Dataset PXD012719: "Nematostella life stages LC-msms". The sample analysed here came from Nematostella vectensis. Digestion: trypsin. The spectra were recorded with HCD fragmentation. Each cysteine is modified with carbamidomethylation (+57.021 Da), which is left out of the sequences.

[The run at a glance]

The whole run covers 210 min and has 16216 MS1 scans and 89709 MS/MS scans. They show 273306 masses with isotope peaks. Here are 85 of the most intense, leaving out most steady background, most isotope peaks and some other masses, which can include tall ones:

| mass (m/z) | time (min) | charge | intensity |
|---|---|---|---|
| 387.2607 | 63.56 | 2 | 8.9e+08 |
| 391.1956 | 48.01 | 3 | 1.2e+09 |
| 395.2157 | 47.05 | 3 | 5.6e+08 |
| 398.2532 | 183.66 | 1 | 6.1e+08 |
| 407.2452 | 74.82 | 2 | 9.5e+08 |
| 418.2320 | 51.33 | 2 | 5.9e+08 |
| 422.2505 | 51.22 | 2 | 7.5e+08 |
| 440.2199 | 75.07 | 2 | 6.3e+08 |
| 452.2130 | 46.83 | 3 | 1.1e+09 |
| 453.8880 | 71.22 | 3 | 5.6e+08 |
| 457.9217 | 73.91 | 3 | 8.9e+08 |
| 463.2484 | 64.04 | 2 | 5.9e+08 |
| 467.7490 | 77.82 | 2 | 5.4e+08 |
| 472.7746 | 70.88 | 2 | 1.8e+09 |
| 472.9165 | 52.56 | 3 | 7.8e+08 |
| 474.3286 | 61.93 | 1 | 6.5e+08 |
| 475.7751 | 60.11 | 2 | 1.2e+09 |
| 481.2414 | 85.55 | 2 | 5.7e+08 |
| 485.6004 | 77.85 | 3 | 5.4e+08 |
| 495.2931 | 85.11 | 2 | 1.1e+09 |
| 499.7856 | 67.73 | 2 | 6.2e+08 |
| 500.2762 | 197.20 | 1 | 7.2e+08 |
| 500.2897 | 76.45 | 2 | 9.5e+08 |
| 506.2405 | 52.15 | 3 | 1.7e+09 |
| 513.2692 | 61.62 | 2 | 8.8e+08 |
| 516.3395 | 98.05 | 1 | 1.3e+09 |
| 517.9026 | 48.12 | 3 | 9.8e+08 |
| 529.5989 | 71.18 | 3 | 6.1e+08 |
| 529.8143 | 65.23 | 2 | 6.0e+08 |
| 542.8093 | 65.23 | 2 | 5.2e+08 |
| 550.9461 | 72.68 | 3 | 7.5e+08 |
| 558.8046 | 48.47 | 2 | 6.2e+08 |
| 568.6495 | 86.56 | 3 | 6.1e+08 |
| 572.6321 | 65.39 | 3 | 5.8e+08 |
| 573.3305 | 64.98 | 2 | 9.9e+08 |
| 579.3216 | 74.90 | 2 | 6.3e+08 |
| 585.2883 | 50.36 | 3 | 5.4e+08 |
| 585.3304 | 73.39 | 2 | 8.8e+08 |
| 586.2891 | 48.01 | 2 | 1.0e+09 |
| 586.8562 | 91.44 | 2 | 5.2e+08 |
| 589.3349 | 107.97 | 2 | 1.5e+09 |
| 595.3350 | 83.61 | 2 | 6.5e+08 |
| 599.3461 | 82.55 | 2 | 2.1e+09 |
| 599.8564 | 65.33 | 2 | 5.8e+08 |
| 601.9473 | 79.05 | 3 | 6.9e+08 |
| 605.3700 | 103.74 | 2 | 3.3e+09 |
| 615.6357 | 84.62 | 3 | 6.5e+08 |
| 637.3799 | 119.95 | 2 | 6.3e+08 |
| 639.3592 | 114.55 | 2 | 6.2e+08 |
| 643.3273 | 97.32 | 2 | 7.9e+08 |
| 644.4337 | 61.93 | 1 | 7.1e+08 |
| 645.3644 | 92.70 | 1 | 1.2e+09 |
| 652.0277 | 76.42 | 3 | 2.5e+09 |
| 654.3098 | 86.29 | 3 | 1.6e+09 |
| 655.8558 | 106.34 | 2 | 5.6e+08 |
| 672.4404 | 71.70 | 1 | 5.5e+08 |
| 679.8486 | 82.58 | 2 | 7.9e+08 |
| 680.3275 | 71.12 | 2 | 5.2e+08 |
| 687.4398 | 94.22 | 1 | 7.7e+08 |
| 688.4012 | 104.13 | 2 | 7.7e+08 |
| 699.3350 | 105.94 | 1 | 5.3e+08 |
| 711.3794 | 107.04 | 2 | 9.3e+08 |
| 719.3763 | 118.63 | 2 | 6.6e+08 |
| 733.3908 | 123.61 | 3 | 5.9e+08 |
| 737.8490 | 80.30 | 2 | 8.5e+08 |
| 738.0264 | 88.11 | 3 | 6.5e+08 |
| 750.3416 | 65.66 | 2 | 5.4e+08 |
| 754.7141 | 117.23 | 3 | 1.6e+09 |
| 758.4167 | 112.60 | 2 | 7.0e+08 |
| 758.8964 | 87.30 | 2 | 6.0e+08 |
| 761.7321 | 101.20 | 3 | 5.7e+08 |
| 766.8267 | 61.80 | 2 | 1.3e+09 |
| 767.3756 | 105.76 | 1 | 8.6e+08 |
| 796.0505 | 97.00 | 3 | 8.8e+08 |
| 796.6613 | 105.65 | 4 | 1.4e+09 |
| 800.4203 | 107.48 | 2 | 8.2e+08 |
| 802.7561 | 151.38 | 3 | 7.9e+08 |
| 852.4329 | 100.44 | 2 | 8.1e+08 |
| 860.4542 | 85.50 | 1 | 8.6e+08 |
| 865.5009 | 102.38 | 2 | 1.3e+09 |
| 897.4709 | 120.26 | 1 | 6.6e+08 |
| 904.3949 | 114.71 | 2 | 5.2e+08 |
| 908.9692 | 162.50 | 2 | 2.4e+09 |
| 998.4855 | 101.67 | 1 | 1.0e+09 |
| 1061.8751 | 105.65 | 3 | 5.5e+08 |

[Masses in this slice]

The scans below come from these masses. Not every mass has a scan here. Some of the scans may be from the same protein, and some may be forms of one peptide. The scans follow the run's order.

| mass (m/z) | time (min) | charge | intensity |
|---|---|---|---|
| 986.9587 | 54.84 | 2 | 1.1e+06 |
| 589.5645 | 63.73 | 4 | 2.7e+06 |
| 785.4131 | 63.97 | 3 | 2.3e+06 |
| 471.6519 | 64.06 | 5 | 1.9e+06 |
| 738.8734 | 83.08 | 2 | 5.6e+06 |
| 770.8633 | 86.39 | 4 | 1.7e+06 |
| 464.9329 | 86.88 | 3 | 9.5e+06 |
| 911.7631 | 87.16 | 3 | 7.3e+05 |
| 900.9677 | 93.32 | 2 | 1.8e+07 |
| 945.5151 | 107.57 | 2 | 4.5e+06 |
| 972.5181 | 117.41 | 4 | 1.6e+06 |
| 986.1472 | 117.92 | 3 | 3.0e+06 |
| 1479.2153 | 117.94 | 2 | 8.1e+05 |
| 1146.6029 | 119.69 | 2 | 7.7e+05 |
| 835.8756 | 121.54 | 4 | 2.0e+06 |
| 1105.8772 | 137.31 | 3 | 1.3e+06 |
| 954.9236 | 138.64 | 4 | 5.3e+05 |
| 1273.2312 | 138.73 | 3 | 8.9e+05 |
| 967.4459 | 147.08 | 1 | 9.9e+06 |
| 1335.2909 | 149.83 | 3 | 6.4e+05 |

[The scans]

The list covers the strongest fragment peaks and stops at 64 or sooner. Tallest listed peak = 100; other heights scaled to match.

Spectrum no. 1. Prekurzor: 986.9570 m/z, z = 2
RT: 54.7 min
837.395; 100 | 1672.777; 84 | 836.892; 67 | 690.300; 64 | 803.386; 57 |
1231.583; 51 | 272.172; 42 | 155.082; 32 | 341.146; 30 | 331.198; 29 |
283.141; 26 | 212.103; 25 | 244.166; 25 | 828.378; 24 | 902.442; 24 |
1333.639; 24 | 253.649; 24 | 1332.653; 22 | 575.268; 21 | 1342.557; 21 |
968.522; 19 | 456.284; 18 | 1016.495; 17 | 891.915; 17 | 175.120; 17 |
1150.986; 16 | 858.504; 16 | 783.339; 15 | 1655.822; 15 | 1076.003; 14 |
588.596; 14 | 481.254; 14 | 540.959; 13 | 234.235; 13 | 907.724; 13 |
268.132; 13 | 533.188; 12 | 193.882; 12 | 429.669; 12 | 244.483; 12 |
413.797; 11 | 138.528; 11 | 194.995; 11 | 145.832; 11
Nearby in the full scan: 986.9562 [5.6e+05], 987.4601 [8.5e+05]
Proposed sequence: ATQPNETSQNVIDEDSPK
Reliability: 99%
Annotated peaks: 244.166 = y2; 331.198 = y3; 575.268 = y5; 690.300 = y6; 803.386 = y7; 902.442 = y8; 1016.495 = y9; 1231.583 = y11; 1332.653 = y12; 1672.777 = y15; 836.892 = y15²⁺; 828.378 = y15-NH3²⁺; 891.915 = y16-H2O²⁺; 155.082 = b2-H2O; 283.141 = b3-H2O; 212.103 = int PN; 341.146 = int PNE; 837.395 = y15²⁺ M+1

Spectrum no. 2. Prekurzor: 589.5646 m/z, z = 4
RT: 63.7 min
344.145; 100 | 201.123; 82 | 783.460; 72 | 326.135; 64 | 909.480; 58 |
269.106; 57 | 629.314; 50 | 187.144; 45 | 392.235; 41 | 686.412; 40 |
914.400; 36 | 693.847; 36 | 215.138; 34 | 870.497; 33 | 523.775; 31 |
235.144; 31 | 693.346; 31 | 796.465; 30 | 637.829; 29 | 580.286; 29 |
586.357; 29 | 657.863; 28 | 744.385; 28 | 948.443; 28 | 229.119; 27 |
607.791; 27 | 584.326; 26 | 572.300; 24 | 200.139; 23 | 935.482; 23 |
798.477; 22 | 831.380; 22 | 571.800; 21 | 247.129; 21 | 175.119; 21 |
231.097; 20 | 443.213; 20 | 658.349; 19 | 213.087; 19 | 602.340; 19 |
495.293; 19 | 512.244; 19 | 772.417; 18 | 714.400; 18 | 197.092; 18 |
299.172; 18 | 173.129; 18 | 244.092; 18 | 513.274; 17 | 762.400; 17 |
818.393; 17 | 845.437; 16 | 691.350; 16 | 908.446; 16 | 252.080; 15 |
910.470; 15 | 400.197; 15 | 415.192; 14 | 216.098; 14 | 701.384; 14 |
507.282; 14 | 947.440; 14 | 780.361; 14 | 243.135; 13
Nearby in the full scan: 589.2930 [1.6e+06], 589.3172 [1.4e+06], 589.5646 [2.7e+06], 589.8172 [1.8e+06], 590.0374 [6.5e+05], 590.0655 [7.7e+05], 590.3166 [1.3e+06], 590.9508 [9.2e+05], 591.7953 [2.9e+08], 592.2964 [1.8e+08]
Proposed sequence: TILHHPVSQEDQVSPPVELTK with an M+1 precursor
Reliability: 99%
Annotated peaks: 686.412 = y6; 783.460 = y7; 392.235 = y7²⁺; 870.497 = y8; 215.138 = b2; 602.340 = b5; 798.477 = b7; 507.282 = b9²⁺; 571.800 = b10²⁺; 629.314 = b11²⁺; 693.346 = b12²⁺; 584.326 = b5-H2O; 187.144 = a2; 572.300 = b10²⁺ M+1; 693.847 = b12²⁺ M+1

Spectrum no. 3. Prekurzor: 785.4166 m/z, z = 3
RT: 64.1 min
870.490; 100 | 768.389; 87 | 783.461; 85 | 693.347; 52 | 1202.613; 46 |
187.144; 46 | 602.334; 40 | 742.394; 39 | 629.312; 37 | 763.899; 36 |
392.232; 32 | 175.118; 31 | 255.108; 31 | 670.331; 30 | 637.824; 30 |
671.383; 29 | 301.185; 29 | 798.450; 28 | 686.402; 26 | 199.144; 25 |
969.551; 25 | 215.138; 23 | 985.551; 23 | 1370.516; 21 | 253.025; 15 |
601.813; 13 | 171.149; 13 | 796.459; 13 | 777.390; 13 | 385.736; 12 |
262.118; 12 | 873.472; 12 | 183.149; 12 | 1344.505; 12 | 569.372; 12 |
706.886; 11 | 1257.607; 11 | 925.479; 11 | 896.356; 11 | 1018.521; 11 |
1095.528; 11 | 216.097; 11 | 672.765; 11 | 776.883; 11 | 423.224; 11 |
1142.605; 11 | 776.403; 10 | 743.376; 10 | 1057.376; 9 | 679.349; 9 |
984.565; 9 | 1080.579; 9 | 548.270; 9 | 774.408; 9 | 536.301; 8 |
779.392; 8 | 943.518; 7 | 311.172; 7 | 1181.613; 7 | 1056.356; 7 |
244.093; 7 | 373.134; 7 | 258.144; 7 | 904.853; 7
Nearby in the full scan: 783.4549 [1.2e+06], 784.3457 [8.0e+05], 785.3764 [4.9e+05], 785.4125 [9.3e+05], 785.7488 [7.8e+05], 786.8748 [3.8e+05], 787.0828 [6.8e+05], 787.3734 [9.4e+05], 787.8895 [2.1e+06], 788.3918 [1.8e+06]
Proposed sequence: TILHHPVSQEDQVSPPVELTK
Reliability: 90%
Annotated peaks: 686.402 = y6; 783.461 = y7; 392.232 = y7²⁺; 870.490 = y8; 969.551 = y9; 215.138 = b2; 602.334 = b5; 798.450 = b7; 1142.605 = b10; 1257.607 = b11; 629.312 = b11²⁺; 693.347 = b12²⁺; 1080.579 = y10-NH3; 777.390 = b14-H2O²⁺; 187.144 = a2; 373.134 = int QED; 423.224 = int PPVE; 536.301 = int PPVEL

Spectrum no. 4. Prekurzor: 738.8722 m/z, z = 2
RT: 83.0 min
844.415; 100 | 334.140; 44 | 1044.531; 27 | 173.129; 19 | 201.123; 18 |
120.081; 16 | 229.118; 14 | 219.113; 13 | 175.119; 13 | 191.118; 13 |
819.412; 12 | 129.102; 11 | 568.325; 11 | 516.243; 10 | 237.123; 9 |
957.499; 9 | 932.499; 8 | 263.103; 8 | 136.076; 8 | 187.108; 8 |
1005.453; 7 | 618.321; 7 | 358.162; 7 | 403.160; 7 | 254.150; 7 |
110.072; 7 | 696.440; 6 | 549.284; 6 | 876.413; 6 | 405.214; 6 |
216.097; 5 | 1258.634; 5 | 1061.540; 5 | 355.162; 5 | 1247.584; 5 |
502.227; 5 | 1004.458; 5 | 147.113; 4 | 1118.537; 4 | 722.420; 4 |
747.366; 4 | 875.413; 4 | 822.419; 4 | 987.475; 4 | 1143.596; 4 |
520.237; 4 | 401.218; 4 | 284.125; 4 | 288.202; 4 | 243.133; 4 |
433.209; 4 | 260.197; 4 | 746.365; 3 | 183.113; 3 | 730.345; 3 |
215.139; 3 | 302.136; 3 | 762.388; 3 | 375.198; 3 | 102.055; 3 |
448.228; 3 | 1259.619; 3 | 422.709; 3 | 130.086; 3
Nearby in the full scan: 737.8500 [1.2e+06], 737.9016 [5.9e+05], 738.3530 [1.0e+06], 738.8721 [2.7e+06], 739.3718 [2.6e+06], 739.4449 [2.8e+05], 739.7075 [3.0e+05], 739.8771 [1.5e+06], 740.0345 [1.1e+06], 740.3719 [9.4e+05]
Proposed sequence: AFDVSIPEQSVER
Reliability: 99%
Annotated peaks: 175.119 = y1; 618.321 = y5; 747.366 = y6; 844.415 = y7; 422.709 = y7²⁺; 957.499 = y8; 1044.531 = y9; 1143.596 = y10; 1258.634 = y11; 219.113 = b2; 334.140 = b3; 433.209 = b4; 520.237 = b5; 987.475 = b9; 502.227 = b5-H2O; 191.118 = a2; 405.214 = a4; 730.345 = precursor-NH3²⁺; 173.129 = int SI-CO; 183.113 = int SI-H2O; 187.108 = int VS; 201.123 = int SI; 216.097 = int QS; 229.118 = int VE; 263.103 = int FD; 284.125 = int DVS-H2O; 302.136 = int DVS; 355.162 = int PEQ; 102.055 = immonium E; 120.081 = immonium F

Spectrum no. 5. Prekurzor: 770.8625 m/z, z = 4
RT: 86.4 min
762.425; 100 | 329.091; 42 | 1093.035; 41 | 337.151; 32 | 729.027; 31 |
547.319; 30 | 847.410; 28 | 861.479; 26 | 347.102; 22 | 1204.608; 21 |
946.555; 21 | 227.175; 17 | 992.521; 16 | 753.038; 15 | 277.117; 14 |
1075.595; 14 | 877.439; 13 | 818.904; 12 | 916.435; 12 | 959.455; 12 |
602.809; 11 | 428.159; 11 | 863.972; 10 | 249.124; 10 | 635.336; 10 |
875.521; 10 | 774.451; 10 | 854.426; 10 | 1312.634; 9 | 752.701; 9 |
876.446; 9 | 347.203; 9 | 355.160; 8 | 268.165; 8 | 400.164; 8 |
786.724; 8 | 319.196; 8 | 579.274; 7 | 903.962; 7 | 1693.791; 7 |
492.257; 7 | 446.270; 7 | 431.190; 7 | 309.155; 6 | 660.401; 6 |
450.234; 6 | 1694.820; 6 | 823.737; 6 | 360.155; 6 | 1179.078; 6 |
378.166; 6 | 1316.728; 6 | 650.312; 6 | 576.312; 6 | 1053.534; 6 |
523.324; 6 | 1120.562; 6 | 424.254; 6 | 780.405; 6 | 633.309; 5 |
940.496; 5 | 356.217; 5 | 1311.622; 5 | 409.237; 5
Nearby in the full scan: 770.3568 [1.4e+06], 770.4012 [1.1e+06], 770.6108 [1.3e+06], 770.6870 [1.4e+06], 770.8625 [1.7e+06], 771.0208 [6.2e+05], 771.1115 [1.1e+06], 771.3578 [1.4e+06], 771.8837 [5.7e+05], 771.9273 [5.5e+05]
Proposed sequence: EGCVFETAPAVSHPASYVDEDGRVWATK with an M+2 precursor
Reliability: 90%
Annotated peaks: 319.196 = y3; 409.237 = y7²⁺; 847.410 = y15²⁺; 959.455 = y17²⁺; 1093.035 = y20²⁺; 729.027 = y20³⁺; 752.701 = y21³⁺; 1179.078 = y22²⁺; 347.102 = b3; 329.091 = b3-H2O; 428.159 = b4-H2O; 268.165 = int PAV; 360.155 = int FET-H2O; 378.166 = int FET; 492.257 = int PAVSH; 753.038 = y21³⁺ M+1

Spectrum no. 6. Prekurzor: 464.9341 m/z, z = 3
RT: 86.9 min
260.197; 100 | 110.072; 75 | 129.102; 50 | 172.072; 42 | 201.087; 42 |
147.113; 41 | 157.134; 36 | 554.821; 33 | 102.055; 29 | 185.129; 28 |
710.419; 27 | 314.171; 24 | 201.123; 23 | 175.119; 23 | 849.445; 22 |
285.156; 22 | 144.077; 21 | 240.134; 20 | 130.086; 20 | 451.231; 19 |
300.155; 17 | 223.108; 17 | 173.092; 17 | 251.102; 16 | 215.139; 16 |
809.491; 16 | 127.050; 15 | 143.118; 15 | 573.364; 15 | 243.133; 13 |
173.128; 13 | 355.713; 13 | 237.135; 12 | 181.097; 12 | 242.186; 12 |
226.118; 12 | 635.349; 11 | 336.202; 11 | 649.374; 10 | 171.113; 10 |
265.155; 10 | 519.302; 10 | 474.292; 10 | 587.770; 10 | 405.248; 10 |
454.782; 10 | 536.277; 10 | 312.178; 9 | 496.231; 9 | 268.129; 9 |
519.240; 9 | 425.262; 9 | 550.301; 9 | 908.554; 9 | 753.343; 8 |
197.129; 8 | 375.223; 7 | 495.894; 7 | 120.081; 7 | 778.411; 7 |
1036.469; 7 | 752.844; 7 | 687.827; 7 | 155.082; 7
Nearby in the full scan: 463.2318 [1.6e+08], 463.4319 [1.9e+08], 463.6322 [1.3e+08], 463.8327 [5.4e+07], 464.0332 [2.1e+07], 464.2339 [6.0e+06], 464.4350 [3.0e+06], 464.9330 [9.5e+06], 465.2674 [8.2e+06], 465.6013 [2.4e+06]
Proposed sequence: NGLAEVVHVVDLK
Reliability: 99%
Annotated peaks: 147.113 = y1; 260.197 = y2; 375.223 = y3; 474.292 = y4; 573.364 = y5; 710.419 = y6; 355.713 = y6²⁺; 809.491 = y7; 405.248 = y7²⁺; 908.554 = y8; 454.782 = y8²⁺; 519.302 = y9²⁺; 554.821 = y10²⁺; 172.072 = b2; 285.156 = b3; 129.102 = y1-H2O; 130.086 = y1-NH3; 242.186 = y2-H2O; 268.129 = b3-NH3; 144.077 = a2; 143.118 = int GL-CO; 157.134 = int LA-CO; 171.113 = int GL; 173.092 = int AE-CO; 185.129 = int LA; 201.087 = int AE; 237.135 = int VH; 300.155 = int AEV; 314.171 = int LAE; 336.202 = int VVH; 451.231 = int HVVD; 102.055 = immonium E; 110.072 = immonium H

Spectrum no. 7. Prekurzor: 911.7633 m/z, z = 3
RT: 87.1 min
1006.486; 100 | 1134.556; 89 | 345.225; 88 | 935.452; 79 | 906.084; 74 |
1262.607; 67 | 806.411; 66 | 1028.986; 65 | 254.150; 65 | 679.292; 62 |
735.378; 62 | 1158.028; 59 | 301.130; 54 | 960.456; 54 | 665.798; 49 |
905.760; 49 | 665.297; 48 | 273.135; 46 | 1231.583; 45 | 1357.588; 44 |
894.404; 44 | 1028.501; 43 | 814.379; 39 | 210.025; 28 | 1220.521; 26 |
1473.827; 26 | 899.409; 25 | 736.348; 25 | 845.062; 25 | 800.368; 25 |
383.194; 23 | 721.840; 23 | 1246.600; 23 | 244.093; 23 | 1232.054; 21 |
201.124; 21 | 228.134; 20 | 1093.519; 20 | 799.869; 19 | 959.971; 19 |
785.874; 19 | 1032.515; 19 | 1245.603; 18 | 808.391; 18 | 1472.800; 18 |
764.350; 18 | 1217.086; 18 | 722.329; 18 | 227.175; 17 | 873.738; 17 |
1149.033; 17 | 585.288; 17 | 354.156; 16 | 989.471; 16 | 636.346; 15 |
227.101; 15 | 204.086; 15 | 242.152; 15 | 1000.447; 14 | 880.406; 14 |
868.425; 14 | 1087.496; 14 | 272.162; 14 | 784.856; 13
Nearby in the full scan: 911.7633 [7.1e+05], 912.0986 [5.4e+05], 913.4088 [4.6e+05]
Proposed sequence: LSAFEEHYQDHLQQAEAFQDAVR with an M+1 precursor
Reliability: 99%
Annotated peaks: 345.225 = y3; 735.378 = y6; 806.411 = y7; 935.452 = y8; 1006.486 = y9; 1134.556 = y10; 1262.607 = y11; 959.971 = y16²⁺; 1028.501 = y17²⁺; 873.738 = y22³⁺; 201.124 = b2; 272.162 = b3; 814.379 = b7; 1220.521 = b10; 1357.588 = b11; 679.292 = b11²⁺; 799.869 = b13²⁺; 899.409 = b15²⁺; 989.471 = y9-NH3; 1245.603 = y11-NH3; 1149.033 = y19-NH3²⁺; 254.150 = b3-H2O; 1087.496 = b9-H2O; 905.760 = precursor-NH3³⁺; 242.152 = int LQ; 244.093 = int QD; 273.135 = int HY-CO; 301.130 = int HY; 800.368 = b13²⁺ M+1; 1246.600 = y11-NH3 M+1

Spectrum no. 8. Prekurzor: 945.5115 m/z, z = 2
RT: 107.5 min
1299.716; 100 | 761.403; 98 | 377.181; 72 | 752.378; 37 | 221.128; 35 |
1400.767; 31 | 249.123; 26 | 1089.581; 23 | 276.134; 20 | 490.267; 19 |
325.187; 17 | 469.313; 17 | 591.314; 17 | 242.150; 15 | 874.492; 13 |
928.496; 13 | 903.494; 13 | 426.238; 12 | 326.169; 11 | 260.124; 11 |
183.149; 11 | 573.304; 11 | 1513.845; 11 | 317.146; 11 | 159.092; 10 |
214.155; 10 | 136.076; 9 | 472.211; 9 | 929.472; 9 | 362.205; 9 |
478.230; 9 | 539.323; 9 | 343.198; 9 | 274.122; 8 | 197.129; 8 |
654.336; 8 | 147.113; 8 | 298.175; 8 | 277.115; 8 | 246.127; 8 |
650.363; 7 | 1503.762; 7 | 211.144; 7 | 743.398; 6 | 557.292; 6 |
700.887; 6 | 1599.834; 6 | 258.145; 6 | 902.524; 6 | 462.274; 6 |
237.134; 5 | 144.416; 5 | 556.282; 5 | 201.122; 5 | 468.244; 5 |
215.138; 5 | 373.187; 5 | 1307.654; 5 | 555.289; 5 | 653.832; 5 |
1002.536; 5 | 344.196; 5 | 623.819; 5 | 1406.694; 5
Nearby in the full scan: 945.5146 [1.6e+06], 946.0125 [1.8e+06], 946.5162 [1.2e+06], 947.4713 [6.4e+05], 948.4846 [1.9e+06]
Proposed sequence: TFQITPISQIPSSLTEK
Reliability: 99%
Annotated peaks: 147.113 = y1; 761.403 = y7; 874.492 = y8; 1089.581 = y10; 1299.716 = y12; 650.363 = y12²⁺; 700.887 = y13²⁺; 249.123 = b2; 377.181 = b3; 490.267 = b4; 591.314 = b5; 1513.845 = b14; 258.145 = y2-H2O; 743.398 = y7-H2O; 573.304 = b5-H2O; 221.128 = a2; 462.274 = a4; 183.149 = int PI-CO; 197.129 = int IT-H2O; 201.122 = int IS; 211.144 = int PI; 214.155 = int QI-CO; 215.138 = int IT; 242.150 = int QI; 276.134 = int FQ; 298.175 = int PIS; 325.187 = int QIT-H2O; 343.198 = int QIT; 426.238 = int PISQ; 539.323 = int PISQI

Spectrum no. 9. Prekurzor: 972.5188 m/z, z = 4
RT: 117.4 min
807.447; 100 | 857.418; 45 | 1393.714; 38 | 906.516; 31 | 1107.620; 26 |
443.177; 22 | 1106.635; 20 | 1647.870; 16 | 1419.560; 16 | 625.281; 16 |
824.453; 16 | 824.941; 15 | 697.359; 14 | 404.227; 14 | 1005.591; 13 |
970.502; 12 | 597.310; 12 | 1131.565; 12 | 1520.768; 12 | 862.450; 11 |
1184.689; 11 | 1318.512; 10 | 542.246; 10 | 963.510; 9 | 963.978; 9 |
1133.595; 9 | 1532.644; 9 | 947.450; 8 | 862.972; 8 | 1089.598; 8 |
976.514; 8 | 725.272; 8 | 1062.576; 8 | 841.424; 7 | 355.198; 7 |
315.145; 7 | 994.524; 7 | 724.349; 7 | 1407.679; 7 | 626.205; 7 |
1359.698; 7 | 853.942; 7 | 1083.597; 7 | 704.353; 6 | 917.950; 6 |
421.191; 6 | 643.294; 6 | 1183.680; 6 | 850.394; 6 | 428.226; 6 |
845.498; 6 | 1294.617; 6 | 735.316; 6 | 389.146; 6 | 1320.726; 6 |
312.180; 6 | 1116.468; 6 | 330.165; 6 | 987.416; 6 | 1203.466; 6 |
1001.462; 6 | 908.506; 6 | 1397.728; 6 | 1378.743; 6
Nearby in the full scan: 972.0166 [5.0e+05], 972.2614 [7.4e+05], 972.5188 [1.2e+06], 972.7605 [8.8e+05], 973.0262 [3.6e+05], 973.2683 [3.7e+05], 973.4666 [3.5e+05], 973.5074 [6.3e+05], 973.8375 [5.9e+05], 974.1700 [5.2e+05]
Proposed sequence: SELEQFNVALPKKPVLDQSIPTEDVTVVPIGVEHR with an M+3 precursor
Reliability: 70%
Close rivals: SELEQFNVALPKKPVLDQ[Deamidated]SIPTEDVTVVPIGVEHR with an M+2 precursor, probability 15%
A deamidated peptide is hard to tell from a heavier isotope of the unmodified one.
Annotated peaks, taking the likeliest candidate: 312.180 = y2; 597.310 = y5; 807.447 = y7; 404.227 = y7²⁺; 906.516 = y8; 1005.591 = y9; 1106.635 = y10; 1320.726 = y12; 1647.870 = y15; 330.165 = b3; 947.450 = b8; 1131.565 = b10; 1062.576 = b19²⁺; 1089.598 = y10-NH3; 1001.462 = b9-NH3; 443.177 = int PTED; 542.246 = int PTEDV; 643.294 = int PTEDVT

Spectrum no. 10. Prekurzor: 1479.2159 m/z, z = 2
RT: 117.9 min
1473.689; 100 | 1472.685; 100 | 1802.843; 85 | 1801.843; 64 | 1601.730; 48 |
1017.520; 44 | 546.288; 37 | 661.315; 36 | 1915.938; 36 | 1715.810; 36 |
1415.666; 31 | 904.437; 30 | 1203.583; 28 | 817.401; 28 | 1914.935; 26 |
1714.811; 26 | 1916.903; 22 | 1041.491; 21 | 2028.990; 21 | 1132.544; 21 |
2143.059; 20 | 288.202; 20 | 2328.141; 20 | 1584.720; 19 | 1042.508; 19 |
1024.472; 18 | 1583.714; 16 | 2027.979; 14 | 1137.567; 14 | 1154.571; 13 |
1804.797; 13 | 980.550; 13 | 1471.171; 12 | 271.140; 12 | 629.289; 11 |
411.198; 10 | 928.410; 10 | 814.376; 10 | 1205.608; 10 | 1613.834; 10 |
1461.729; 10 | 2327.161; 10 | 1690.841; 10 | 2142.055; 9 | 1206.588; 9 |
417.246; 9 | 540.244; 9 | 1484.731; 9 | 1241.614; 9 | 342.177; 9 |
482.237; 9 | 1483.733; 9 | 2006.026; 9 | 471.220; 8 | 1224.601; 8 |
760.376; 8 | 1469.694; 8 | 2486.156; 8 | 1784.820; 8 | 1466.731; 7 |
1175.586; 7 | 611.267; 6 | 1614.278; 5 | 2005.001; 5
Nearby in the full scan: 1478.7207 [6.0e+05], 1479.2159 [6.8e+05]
Proposed sequence: GAAAAESAGQNLLSLEGPDADLSGVDEELR with an M+2 precursor
Reliability: 99%
Annotated peaks: 288.202 = y2; 417.246 = y3; 546.288 = y4; 661.315 = y5; 760.376 = y6; 817.401 = y7; 904.437 = y8; 1017.520 = y9; 1132.544 = y10; 1203.583 = y11; 1415.666 = y13; 1472.685 = y14; 1601.730 = y15; 1714.811 = y16; 1801.843 = y17; 1914.935 = y18; 2142.055 = y20; 271.140 = b4; 342.177 = b5; 471.220 = b6; 629.289 = b8; 814.376 = b10; 928.410 = b11; 1041.491 = b12; 1154.571 = b13; 1241.614 = b14; 1483.733 = b16; 1583.714 = y15-H2O; 1784.820 = y17-NH3; 540.244 = b7-H2O; 1024.472 = b12-NH3; 1469.694 = precursor-NH3²⁺; 1473.689 = y14 M+1; 1484.731 = b16 M+1; 1584.720 = y15-H2O M+1; 1715.810 = y16 M+1; 1802.843 = y17 M+1; 1915.938 = y18 M+1; 2143.059 = y20 M+1

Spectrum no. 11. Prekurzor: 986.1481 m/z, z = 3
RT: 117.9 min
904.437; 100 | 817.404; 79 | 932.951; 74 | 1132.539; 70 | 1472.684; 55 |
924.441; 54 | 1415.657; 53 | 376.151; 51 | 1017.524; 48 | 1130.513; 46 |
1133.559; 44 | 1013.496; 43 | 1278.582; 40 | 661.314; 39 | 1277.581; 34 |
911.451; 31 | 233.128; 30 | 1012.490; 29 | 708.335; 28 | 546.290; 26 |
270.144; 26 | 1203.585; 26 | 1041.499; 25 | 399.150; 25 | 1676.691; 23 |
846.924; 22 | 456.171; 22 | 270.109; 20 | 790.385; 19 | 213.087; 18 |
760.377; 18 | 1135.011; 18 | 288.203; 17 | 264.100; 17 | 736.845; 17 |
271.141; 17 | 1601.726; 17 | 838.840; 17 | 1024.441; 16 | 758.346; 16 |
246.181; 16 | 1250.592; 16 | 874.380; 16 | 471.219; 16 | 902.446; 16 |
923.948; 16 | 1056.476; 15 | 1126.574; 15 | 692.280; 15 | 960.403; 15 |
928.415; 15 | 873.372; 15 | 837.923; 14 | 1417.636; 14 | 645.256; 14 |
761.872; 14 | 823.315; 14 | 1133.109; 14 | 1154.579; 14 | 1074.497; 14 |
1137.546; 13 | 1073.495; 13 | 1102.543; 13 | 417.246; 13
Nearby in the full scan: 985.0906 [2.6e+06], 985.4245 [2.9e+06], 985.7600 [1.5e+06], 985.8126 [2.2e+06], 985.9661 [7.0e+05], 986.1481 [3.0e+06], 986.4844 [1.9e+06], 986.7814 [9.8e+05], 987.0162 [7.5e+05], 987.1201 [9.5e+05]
Proposed sequence: GAAAAESAGQNLLSLEGPDADLSGVDEELR with an M+1 precursor
Reliability: 99%
Annotated peaks: 288.203 = y2; 417.246 = y3; 546.290 = y4; 661.314 = y5; 760.377 = y6; 817.404 = y7; 904.437 = y8; 1017.524 = y9; 1132.539 = y10; 1203.585 = y11; 1415.657 = y13; 708.335 = y13²⁺; 1472.684 = y14; 736.845 = y14²⁺; 1601.726 = y15; 271.141 = b4; 471.219 = b6; 928.415 = b11; 1041.499 = b12; 1154.579 = b13; 1137.546 = b13-NH3; 1013.496 = a12; 213.087 = int PD; 270.109 = int GPD; 399.150 = int EGPD

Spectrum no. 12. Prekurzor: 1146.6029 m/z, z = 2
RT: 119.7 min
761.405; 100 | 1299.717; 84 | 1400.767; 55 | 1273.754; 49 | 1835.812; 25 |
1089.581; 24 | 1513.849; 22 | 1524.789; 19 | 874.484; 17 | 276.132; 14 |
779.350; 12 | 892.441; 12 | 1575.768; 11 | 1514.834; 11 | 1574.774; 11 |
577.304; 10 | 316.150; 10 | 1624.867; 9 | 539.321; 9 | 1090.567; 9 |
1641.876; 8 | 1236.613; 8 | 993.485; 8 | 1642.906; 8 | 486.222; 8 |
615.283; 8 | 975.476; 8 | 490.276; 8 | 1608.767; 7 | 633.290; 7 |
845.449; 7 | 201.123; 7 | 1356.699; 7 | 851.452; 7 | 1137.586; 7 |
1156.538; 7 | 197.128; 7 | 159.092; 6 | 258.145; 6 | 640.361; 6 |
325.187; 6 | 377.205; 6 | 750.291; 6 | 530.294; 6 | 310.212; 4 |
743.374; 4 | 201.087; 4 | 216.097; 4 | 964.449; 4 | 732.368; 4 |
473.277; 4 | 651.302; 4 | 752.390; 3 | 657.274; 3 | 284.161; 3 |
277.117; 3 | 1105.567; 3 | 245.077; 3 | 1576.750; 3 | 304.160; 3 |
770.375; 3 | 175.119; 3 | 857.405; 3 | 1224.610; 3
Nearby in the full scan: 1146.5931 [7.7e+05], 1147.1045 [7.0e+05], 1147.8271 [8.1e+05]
Relative to scan 8, this peptide measures about 402.18 Da heavier. The peaks in common include scan 8's y7, y8, y10 and y12. Shifted by that mass: scan 8's b2 to 651.302 (b6 here), b3 to 779.350 (b7 here), b4 to 892.441 (b8 here), b5 to 993.485 (b9 here).
Proposed sequence: SDLSTFQITPISQIPSSLTEK
Reliability: 90%
Annotated peaks: 377.205 = y3; 761.405 = y7; 874.484 = y8; 1089.581 = y10; 1299.717 = y12; 1400.767 = y13; 1513.849 = y14; 316.150 = b3; 651.302 = b6; 779.350 = b7; 892.441 = b8; 993.485 = b9; 258.145 = y2-H2O; 1624.867 = y15-NH3; 486.222 = b5-H2O; 633.290 = b6-H2O; 975.476 = b9-H2O; 1137.586 = precursor-H2O²⁺; 201.123 = int LS; 216.097 = int SQ; 276.132 = int FQ; 539.321 = int PISQI

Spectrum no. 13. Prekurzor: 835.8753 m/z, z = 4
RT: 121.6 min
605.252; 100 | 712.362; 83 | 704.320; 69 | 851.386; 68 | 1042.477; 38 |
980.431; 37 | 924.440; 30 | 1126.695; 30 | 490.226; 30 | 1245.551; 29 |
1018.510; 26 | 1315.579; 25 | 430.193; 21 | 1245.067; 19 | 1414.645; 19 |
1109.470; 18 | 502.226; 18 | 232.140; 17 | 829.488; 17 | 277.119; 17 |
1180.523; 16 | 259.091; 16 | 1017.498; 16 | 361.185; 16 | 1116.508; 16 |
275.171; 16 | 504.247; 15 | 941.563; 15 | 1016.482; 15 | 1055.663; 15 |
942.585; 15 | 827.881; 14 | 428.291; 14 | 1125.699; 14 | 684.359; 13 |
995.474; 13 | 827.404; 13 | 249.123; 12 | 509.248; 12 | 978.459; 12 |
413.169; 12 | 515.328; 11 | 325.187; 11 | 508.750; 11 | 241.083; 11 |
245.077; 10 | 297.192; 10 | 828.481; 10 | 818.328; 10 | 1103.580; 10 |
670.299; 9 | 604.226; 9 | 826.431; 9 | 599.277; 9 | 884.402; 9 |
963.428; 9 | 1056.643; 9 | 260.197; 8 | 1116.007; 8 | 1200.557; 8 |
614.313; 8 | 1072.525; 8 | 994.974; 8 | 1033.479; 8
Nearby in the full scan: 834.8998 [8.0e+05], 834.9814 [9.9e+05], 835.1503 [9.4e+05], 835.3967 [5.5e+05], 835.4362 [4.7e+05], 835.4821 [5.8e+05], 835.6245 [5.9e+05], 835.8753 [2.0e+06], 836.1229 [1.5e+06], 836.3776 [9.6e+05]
Proposed sequence: DRTEPLPDFEDVKEPGEEFEEFVDEEGR with an M+1 precursor
Reliability: 99%
Annotated peaks: 232.140 = y2; 361.185 = y3; 490.226 = y4; 605.252 = y5; 704.320 = y6; 851.386 = y7; 980.431 = y8; 1109.470 = y9; 963.428 = y16²⁺; 502.226 = b4; 599.277 = b5; 712.362 = b6; 924.440 = b8; 1200.557 = b10; 1315.579 = b11; 1414.645 = b12; 1042.477 = b18²⁺; 1116.007 = b19²⁺; 1180.523 = b20²⁺; 827.881 = b14-NH3²⁺; 1033.479 = b18-H2O²⁺; 241.083 = int EE-H2O; 245.077 = int ED; 249.123 = int FE-CO; 259.091 = int EE; 277.119 = int FE; 413.169 = int EPGE; 604.226 = int PDFED; 1116.508 = b19²⁺ M+1

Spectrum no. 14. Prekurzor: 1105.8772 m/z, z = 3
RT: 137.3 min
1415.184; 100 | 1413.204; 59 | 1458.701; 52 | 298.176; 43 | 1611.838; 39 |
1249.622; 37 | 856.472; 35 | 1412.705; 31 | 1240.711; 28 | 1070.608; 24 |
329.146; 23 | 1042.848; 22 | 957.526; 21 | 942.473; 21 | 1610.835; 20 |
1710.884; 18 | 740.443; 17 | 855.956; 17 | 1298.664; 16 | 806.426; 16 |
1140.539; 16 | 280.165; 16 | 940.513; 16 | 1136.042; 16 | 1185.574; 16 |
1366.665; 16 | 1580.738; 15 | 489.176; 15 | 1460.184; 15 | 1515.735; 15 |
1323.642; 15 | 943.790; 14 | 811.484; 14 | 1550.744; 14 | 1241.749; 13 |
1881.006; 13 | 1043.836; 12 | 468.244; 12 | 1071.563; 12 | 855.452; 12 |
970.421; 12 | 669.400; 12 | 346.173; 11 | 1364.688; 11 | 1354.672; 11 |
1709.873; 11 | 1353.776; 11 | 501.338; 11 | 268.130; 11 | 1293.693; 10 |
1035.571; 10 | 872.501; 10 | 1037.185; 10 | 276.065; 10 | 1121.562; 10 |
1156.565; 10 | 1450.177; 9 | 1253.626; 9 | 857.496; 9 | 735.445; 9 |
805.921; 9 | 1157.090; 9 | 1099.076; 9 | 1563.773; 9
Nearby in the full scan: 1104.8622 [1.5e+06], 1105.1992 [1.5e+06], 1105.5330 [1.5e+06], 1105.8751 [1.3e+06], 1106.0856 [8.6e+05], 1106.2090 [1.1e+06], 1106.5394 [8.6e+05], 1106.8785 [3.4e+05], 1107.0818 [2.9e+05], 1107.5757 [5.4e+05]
Proposed sequence: TSPLSPSFQVETFFRPEDQPFSIMEIER with an M+1 precursor
Reliability: 90%
Annotated peaks: 1121.562 = y9; 1249.622 = y10; 1136.042 = y18²⁺; 1185.574 = y19²⁺; 1366.665 = y22²⁺; 1415.184 = y23²⁺; 1458.701 = y24²⁺; 1563.773 = y26²⁺; 1042.848 = y26³⁺; 1450.177 = y24-NH3²⁺; 268.130 = b3-H2O; 468.244 = b5-H2O; 1156.565 = b11-NH3; 1550.744 = b14-H2O; 280.165 = int SPL-H2O; 298.176 = int SPL

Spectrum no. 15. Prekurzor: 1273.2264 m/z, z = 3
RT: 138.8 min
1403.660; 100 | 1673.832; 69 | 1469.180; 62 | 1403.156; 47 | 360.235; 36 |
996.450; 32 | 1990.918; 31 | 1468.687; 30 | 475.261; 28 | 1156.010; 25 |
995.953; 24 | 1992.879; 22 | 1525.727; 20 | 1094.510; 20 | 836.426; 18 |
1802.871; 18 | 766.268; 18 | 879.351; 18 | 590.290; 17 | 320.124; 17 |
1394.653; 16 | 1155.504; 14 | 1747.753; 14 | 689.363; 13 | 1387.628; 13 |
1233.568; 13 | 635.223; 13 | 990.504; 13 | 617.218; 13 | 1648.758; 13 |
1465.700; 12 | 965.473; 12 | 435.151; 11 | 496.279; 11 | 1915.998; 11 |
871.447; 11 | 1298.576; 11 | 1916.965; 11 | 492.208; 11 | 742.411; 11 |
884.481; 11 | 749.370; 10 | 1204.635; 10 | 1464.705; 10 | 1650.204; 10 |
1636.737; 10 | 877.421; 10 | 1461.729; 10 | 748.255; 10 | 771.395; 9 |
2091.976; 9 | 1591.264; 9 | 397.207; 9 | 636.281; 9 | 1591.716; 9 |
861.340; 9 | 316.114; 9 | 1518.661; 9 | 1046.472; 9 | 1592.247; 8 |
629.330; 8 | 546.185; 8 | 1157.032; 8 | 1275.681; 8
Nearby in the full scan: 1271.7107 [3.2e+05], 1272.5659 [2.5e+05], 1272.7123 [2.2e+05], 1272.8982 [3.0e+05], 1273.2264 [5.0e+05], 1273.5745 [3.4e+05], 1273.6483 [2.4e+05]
Proposed sequence: AEDGFDMIMPLEGVSMTPEQGDEQIEEFVDDKGR with an M+3 precursor
Reliability: 95%
Annotated peaks: 360.235 = y3; 475.261 = y4; 590.290 = y5; 689.363 = y6; 836.426 = y7; 965.473 = y8; 1094.510 = y9; 1464.705 = y12; 1636.737 = y14; 1990.918 = y17; 995.953 = y17²⁺; 2091.976 = y18; 1046.472 = y18²⁺; 1155.504 = y20²⁺; 1233.568 = y22²⁺; 1403.156 = y25²⁺; 1468.687 = y26²⁺; 316.114 = b3; 635.223 = b6; 766.268 = b7; 879.351 = b8; 1747.753 = y15-NH3; 1394.653 = y25-NH3²⁺; 617.218 = b6-H2O; 748.255 = b7-H2O; 861.340 = b8-H2O; 320.124 = int DGF; 397.207 = int PLEG; 435.151 = int DGFD; 496.279 = int PLEGV; 996.450 = y17²⁺ M+1; 1156.010 = y20²⁺ M+1; 1403.660 = y25²⁺ M+1; 1465.700 = y12 M+1; 1469.180 = y26²⁺ M+1

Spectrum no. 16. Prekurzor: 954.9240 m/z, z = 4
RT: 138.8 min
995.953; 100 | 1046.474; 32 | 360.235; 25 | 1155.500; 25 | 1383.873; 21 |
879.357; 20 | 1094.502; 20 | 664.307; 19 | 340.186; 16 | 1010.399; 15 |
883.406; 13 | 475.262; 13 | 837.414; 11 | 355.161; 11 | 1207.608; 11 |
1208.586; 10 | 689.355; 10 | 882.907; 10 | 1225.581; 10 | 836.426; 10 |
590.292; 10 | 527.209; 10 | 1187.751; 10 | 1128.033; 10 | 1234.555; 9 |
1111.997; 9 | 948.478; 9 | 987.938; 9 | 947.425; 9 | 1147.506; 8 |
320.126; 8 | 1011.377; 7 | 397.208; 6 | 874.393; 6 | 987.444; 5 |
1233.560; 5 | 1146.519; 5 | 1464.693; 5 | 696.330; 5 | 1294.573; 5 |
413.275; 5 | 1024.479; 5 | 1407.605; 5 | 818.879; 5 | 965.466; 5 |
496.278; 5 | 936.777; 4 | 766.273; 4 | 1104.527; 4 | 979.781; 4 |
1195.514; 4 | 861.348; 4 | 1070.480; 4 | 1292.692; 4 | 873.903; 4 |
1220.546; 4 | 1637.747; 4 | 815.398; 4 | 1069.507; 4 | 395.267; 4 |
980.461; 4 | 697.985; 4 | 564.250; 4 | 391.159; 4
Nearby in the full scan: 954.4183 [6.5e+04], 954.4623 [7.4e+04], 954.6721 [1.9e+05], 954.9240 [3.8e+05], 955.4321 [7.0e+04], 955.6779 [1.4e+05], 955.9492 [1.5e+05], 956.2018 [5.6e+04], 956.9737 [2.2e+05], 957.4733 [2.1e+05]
Proposed sequence: AEDGFDMIMPLEGVSMTPEQGDEQIEEFVDDKGR with an M+2 precursor
Reliability: 99%
Annotated peaks: 360.235 = y3; 475.262 = y4; 590.292 = y5; 689.355 = y6; 836.426 = y7; 965.466 = y8; 1094.502 = y9; 1207.608 = y10; 1464.693 = y12; 818.879 = y14²⁺; 882.907 = y15²⁺; 947.425 = y16²⁺; 995.953 = y17²⁺; 664.307 = y17³⁺; 1046.474 = y18²⁺; 697.985 = y18³⁺; 1111.997 = y19²⁺; 1155.500 = y20²⁺; 1233.560 = y22²⁺; 766.273 = b7; 879.357 = b8; 1010.399 = b9; 1220.546 = b11; 873.903 = y15-H2O²⁺; 874.393 = y15-NH3²⁺; 987.444 = y17-NH3²⁺; 1146.519 = y20-H2O²⁺; 861.348 = b8-H2O; 320.126 = int DGF; 340.186 = int PLE; 355.161 = int PEQ; 397.208 = int PLEG; 496.278 = int PLEGV; 527.209 = int PEQGD; 883.406 = y15²⁺ M+1; 987.938 = y17-NH3²⁺ M+1

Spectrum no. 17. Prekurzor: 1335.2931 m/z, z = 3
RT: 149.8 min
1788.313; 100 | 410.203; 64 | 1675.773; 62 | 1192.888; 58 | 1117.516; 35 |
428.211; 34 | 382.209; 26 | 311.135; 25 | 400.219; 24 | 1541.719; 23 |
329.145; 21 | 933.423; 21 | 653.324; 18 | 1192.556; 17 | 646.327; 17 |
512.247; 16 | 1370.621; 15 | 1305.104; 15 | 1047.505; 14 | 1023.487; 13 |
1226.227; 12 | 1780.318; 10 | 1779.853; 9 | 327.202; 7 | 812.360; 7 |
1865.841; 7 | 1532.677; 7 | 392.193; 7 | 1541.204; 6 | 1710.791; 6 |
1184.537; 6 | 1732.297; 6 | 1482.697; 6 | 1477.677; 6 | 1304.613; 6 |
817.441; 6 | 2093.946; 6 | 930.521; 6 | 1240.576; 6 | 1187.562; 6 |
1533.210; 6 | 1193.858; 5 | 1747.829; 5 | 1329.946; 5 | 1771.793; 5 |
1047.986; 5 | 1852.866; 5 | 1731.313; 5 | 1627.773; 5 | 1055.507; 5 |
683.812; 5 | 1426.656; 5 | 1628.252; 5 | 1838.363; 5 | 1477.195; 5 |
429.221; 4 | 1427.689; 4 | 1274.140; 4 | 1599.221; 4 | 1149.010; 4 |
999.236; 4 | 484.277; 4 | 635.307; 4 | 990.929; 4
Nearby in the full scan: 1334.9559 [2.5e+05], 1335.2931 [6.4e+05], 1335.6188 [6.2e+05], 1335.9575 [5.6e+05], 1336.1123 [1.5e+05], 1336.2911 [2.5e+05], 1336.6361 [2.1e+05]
Proposed sequence: SPGSVPQPGDQTLMGALASDIDIEGAEVEDYVDEEGRR with an M+1 precursor
Reliability: 90%
Annotated peaks: 646.327 = y5; 1023.487 = y8; 512.247 = y8²⁺; 683.812 = y11²⁺; 812.360 = y14²⁺; 1865.841 = y16; 933.423 = y16²⁺; 990.929 = y17²⁺; 2093.946 = y18; 1047.505 = y18²⁺; 1240.576 = y22²⁺; 1304.613 = y24²⁺; 1426.656 = y26²⁺; 1477.195 = y27²⁺; 1541.204 = y28²⁺; 1675.773 = y31²⁺; 1788.313 = y33²⁺; 329.145 = b4; 428.211 = b5; 653.324 = b7; 1477.677 = y12-H2O; 1532.677 = y28-NH3²⁺; 1731.313 = y32-NH3²⁺; 311.135 = b4-H2O; 410.203 = b5-H2O; 635.307 = b7-H2O; 400.219 = a5; 1305.104 = y24²⁺ M+1; 1541.719 = y28²⁺ M+1

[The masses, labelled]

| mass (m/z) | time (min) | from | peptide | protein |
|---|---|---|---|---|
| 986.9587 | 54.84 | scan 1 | ATQPNETSQNVIDEDSPK | Uncharacterized protein (A7SF37) |
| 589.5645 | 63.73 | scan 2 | TILHHPVSQEDQVSPPVELTK with an M+1 precursor | Uncharacterized protein (A7SF37) |
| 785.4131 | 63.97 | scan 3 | TILHHPVSQEDQVSPPVELTK | Uncharacterized protein (A7SF37) |
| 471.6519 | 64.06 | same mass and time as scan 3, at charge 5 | TILHHPVSQEDQVSPPVELTK | Uncharacterized protein (A7SF37) |
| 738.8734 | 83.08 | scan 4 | AFDVSIPEQSVER | Uncharacterized protein (A7SF37) |
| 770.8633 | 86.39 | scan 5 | EGCVFETAPAVSHPASYVDEDGRVWATK with an M+2 precursor | Uncharacterized protein (A7SF37) |
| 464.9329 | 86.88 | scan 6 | NGLAEVVHVVDLK | Uncharacterized protein (A7SF37) |
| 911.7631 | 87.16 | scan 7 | LSAFEEHYQDHLQQAEAFQDAVR with an M+1 precursor | Uncharacterized protein (A7SF37) |
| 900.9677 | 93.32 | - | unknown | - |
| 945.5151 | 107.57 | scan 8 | TFQITPISQIPSSLTEK | Uncharacterized protein (A7SF37) |
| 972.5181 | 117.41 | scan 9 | SELEQFNVALPKKPVLDQSIPTEDVTVVPIGVEHR with an M+3 precursor (uncertain) | Uncharacterized protein (A7SF37) |
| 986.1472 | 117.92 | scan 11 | GAAAAESAGQNLLSLEGPDADLSGVDEELR with an M+1 precursor | Uncharacterized protein (A7SF37) |
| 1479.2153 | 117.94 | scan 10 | GAAAAESAGQNLLSLEGPDADLSGVDEELR with an M+2 precursor | Uncharacterized protein (A7SF37) |
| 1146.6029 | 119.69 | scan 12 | SDLSTFQITPISQIPSSLTEK | Uncharacterized protein (A7SF37) |
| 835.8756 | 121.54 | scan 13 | DRTEPLPDFEDVKEPGEEFEEFVDEEGR with an M+1 precursor | Uncharacterized protein (A7SF37) |
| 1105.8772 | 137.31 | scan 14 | TSPLSPSFQVETFFRPEDQPFSIMEIER with an M+1 precursor | Uncharacterized protein (A7SF37) |
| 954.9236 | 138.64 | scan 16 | AEDGFDMIMPLEGVSMTPEQGDEQIEEFVDDKGR with an M+2 precursor | Uncharacterized protein (A7SF37) |
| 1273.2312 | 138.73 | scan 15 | AEDGFDMIMPLEGVSMTPEQGDEQIEEFVDDKGR with an M+3 precursor | Uncharacterized protein (A7SF37) |
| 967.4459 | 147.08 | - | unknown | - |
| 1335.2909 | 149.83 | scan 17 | SPGSVPQPGDQTLMGALASDIDIEGAEVEDYVDEEGRR with an M+1 precursor | Uncharacterized protein (A7SF37) |

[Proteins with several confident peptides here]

- Scans 1, 2, 3, 4, 5, 6, 7, 8, 9, 10, 11, 12, 13, 14, 15, 16 and 17: 14 peptides of Uncharacterized protein (NEMVEDRAFT_v1g211304, A7SF37). These scans cover residues 294-306, 425-459, 545-582, 625-645, 757-774, 1766-1793, 2396-2429, 2558-2634, 2886-2898, 3146-3175 and 3188-3210 of its 3258 residues.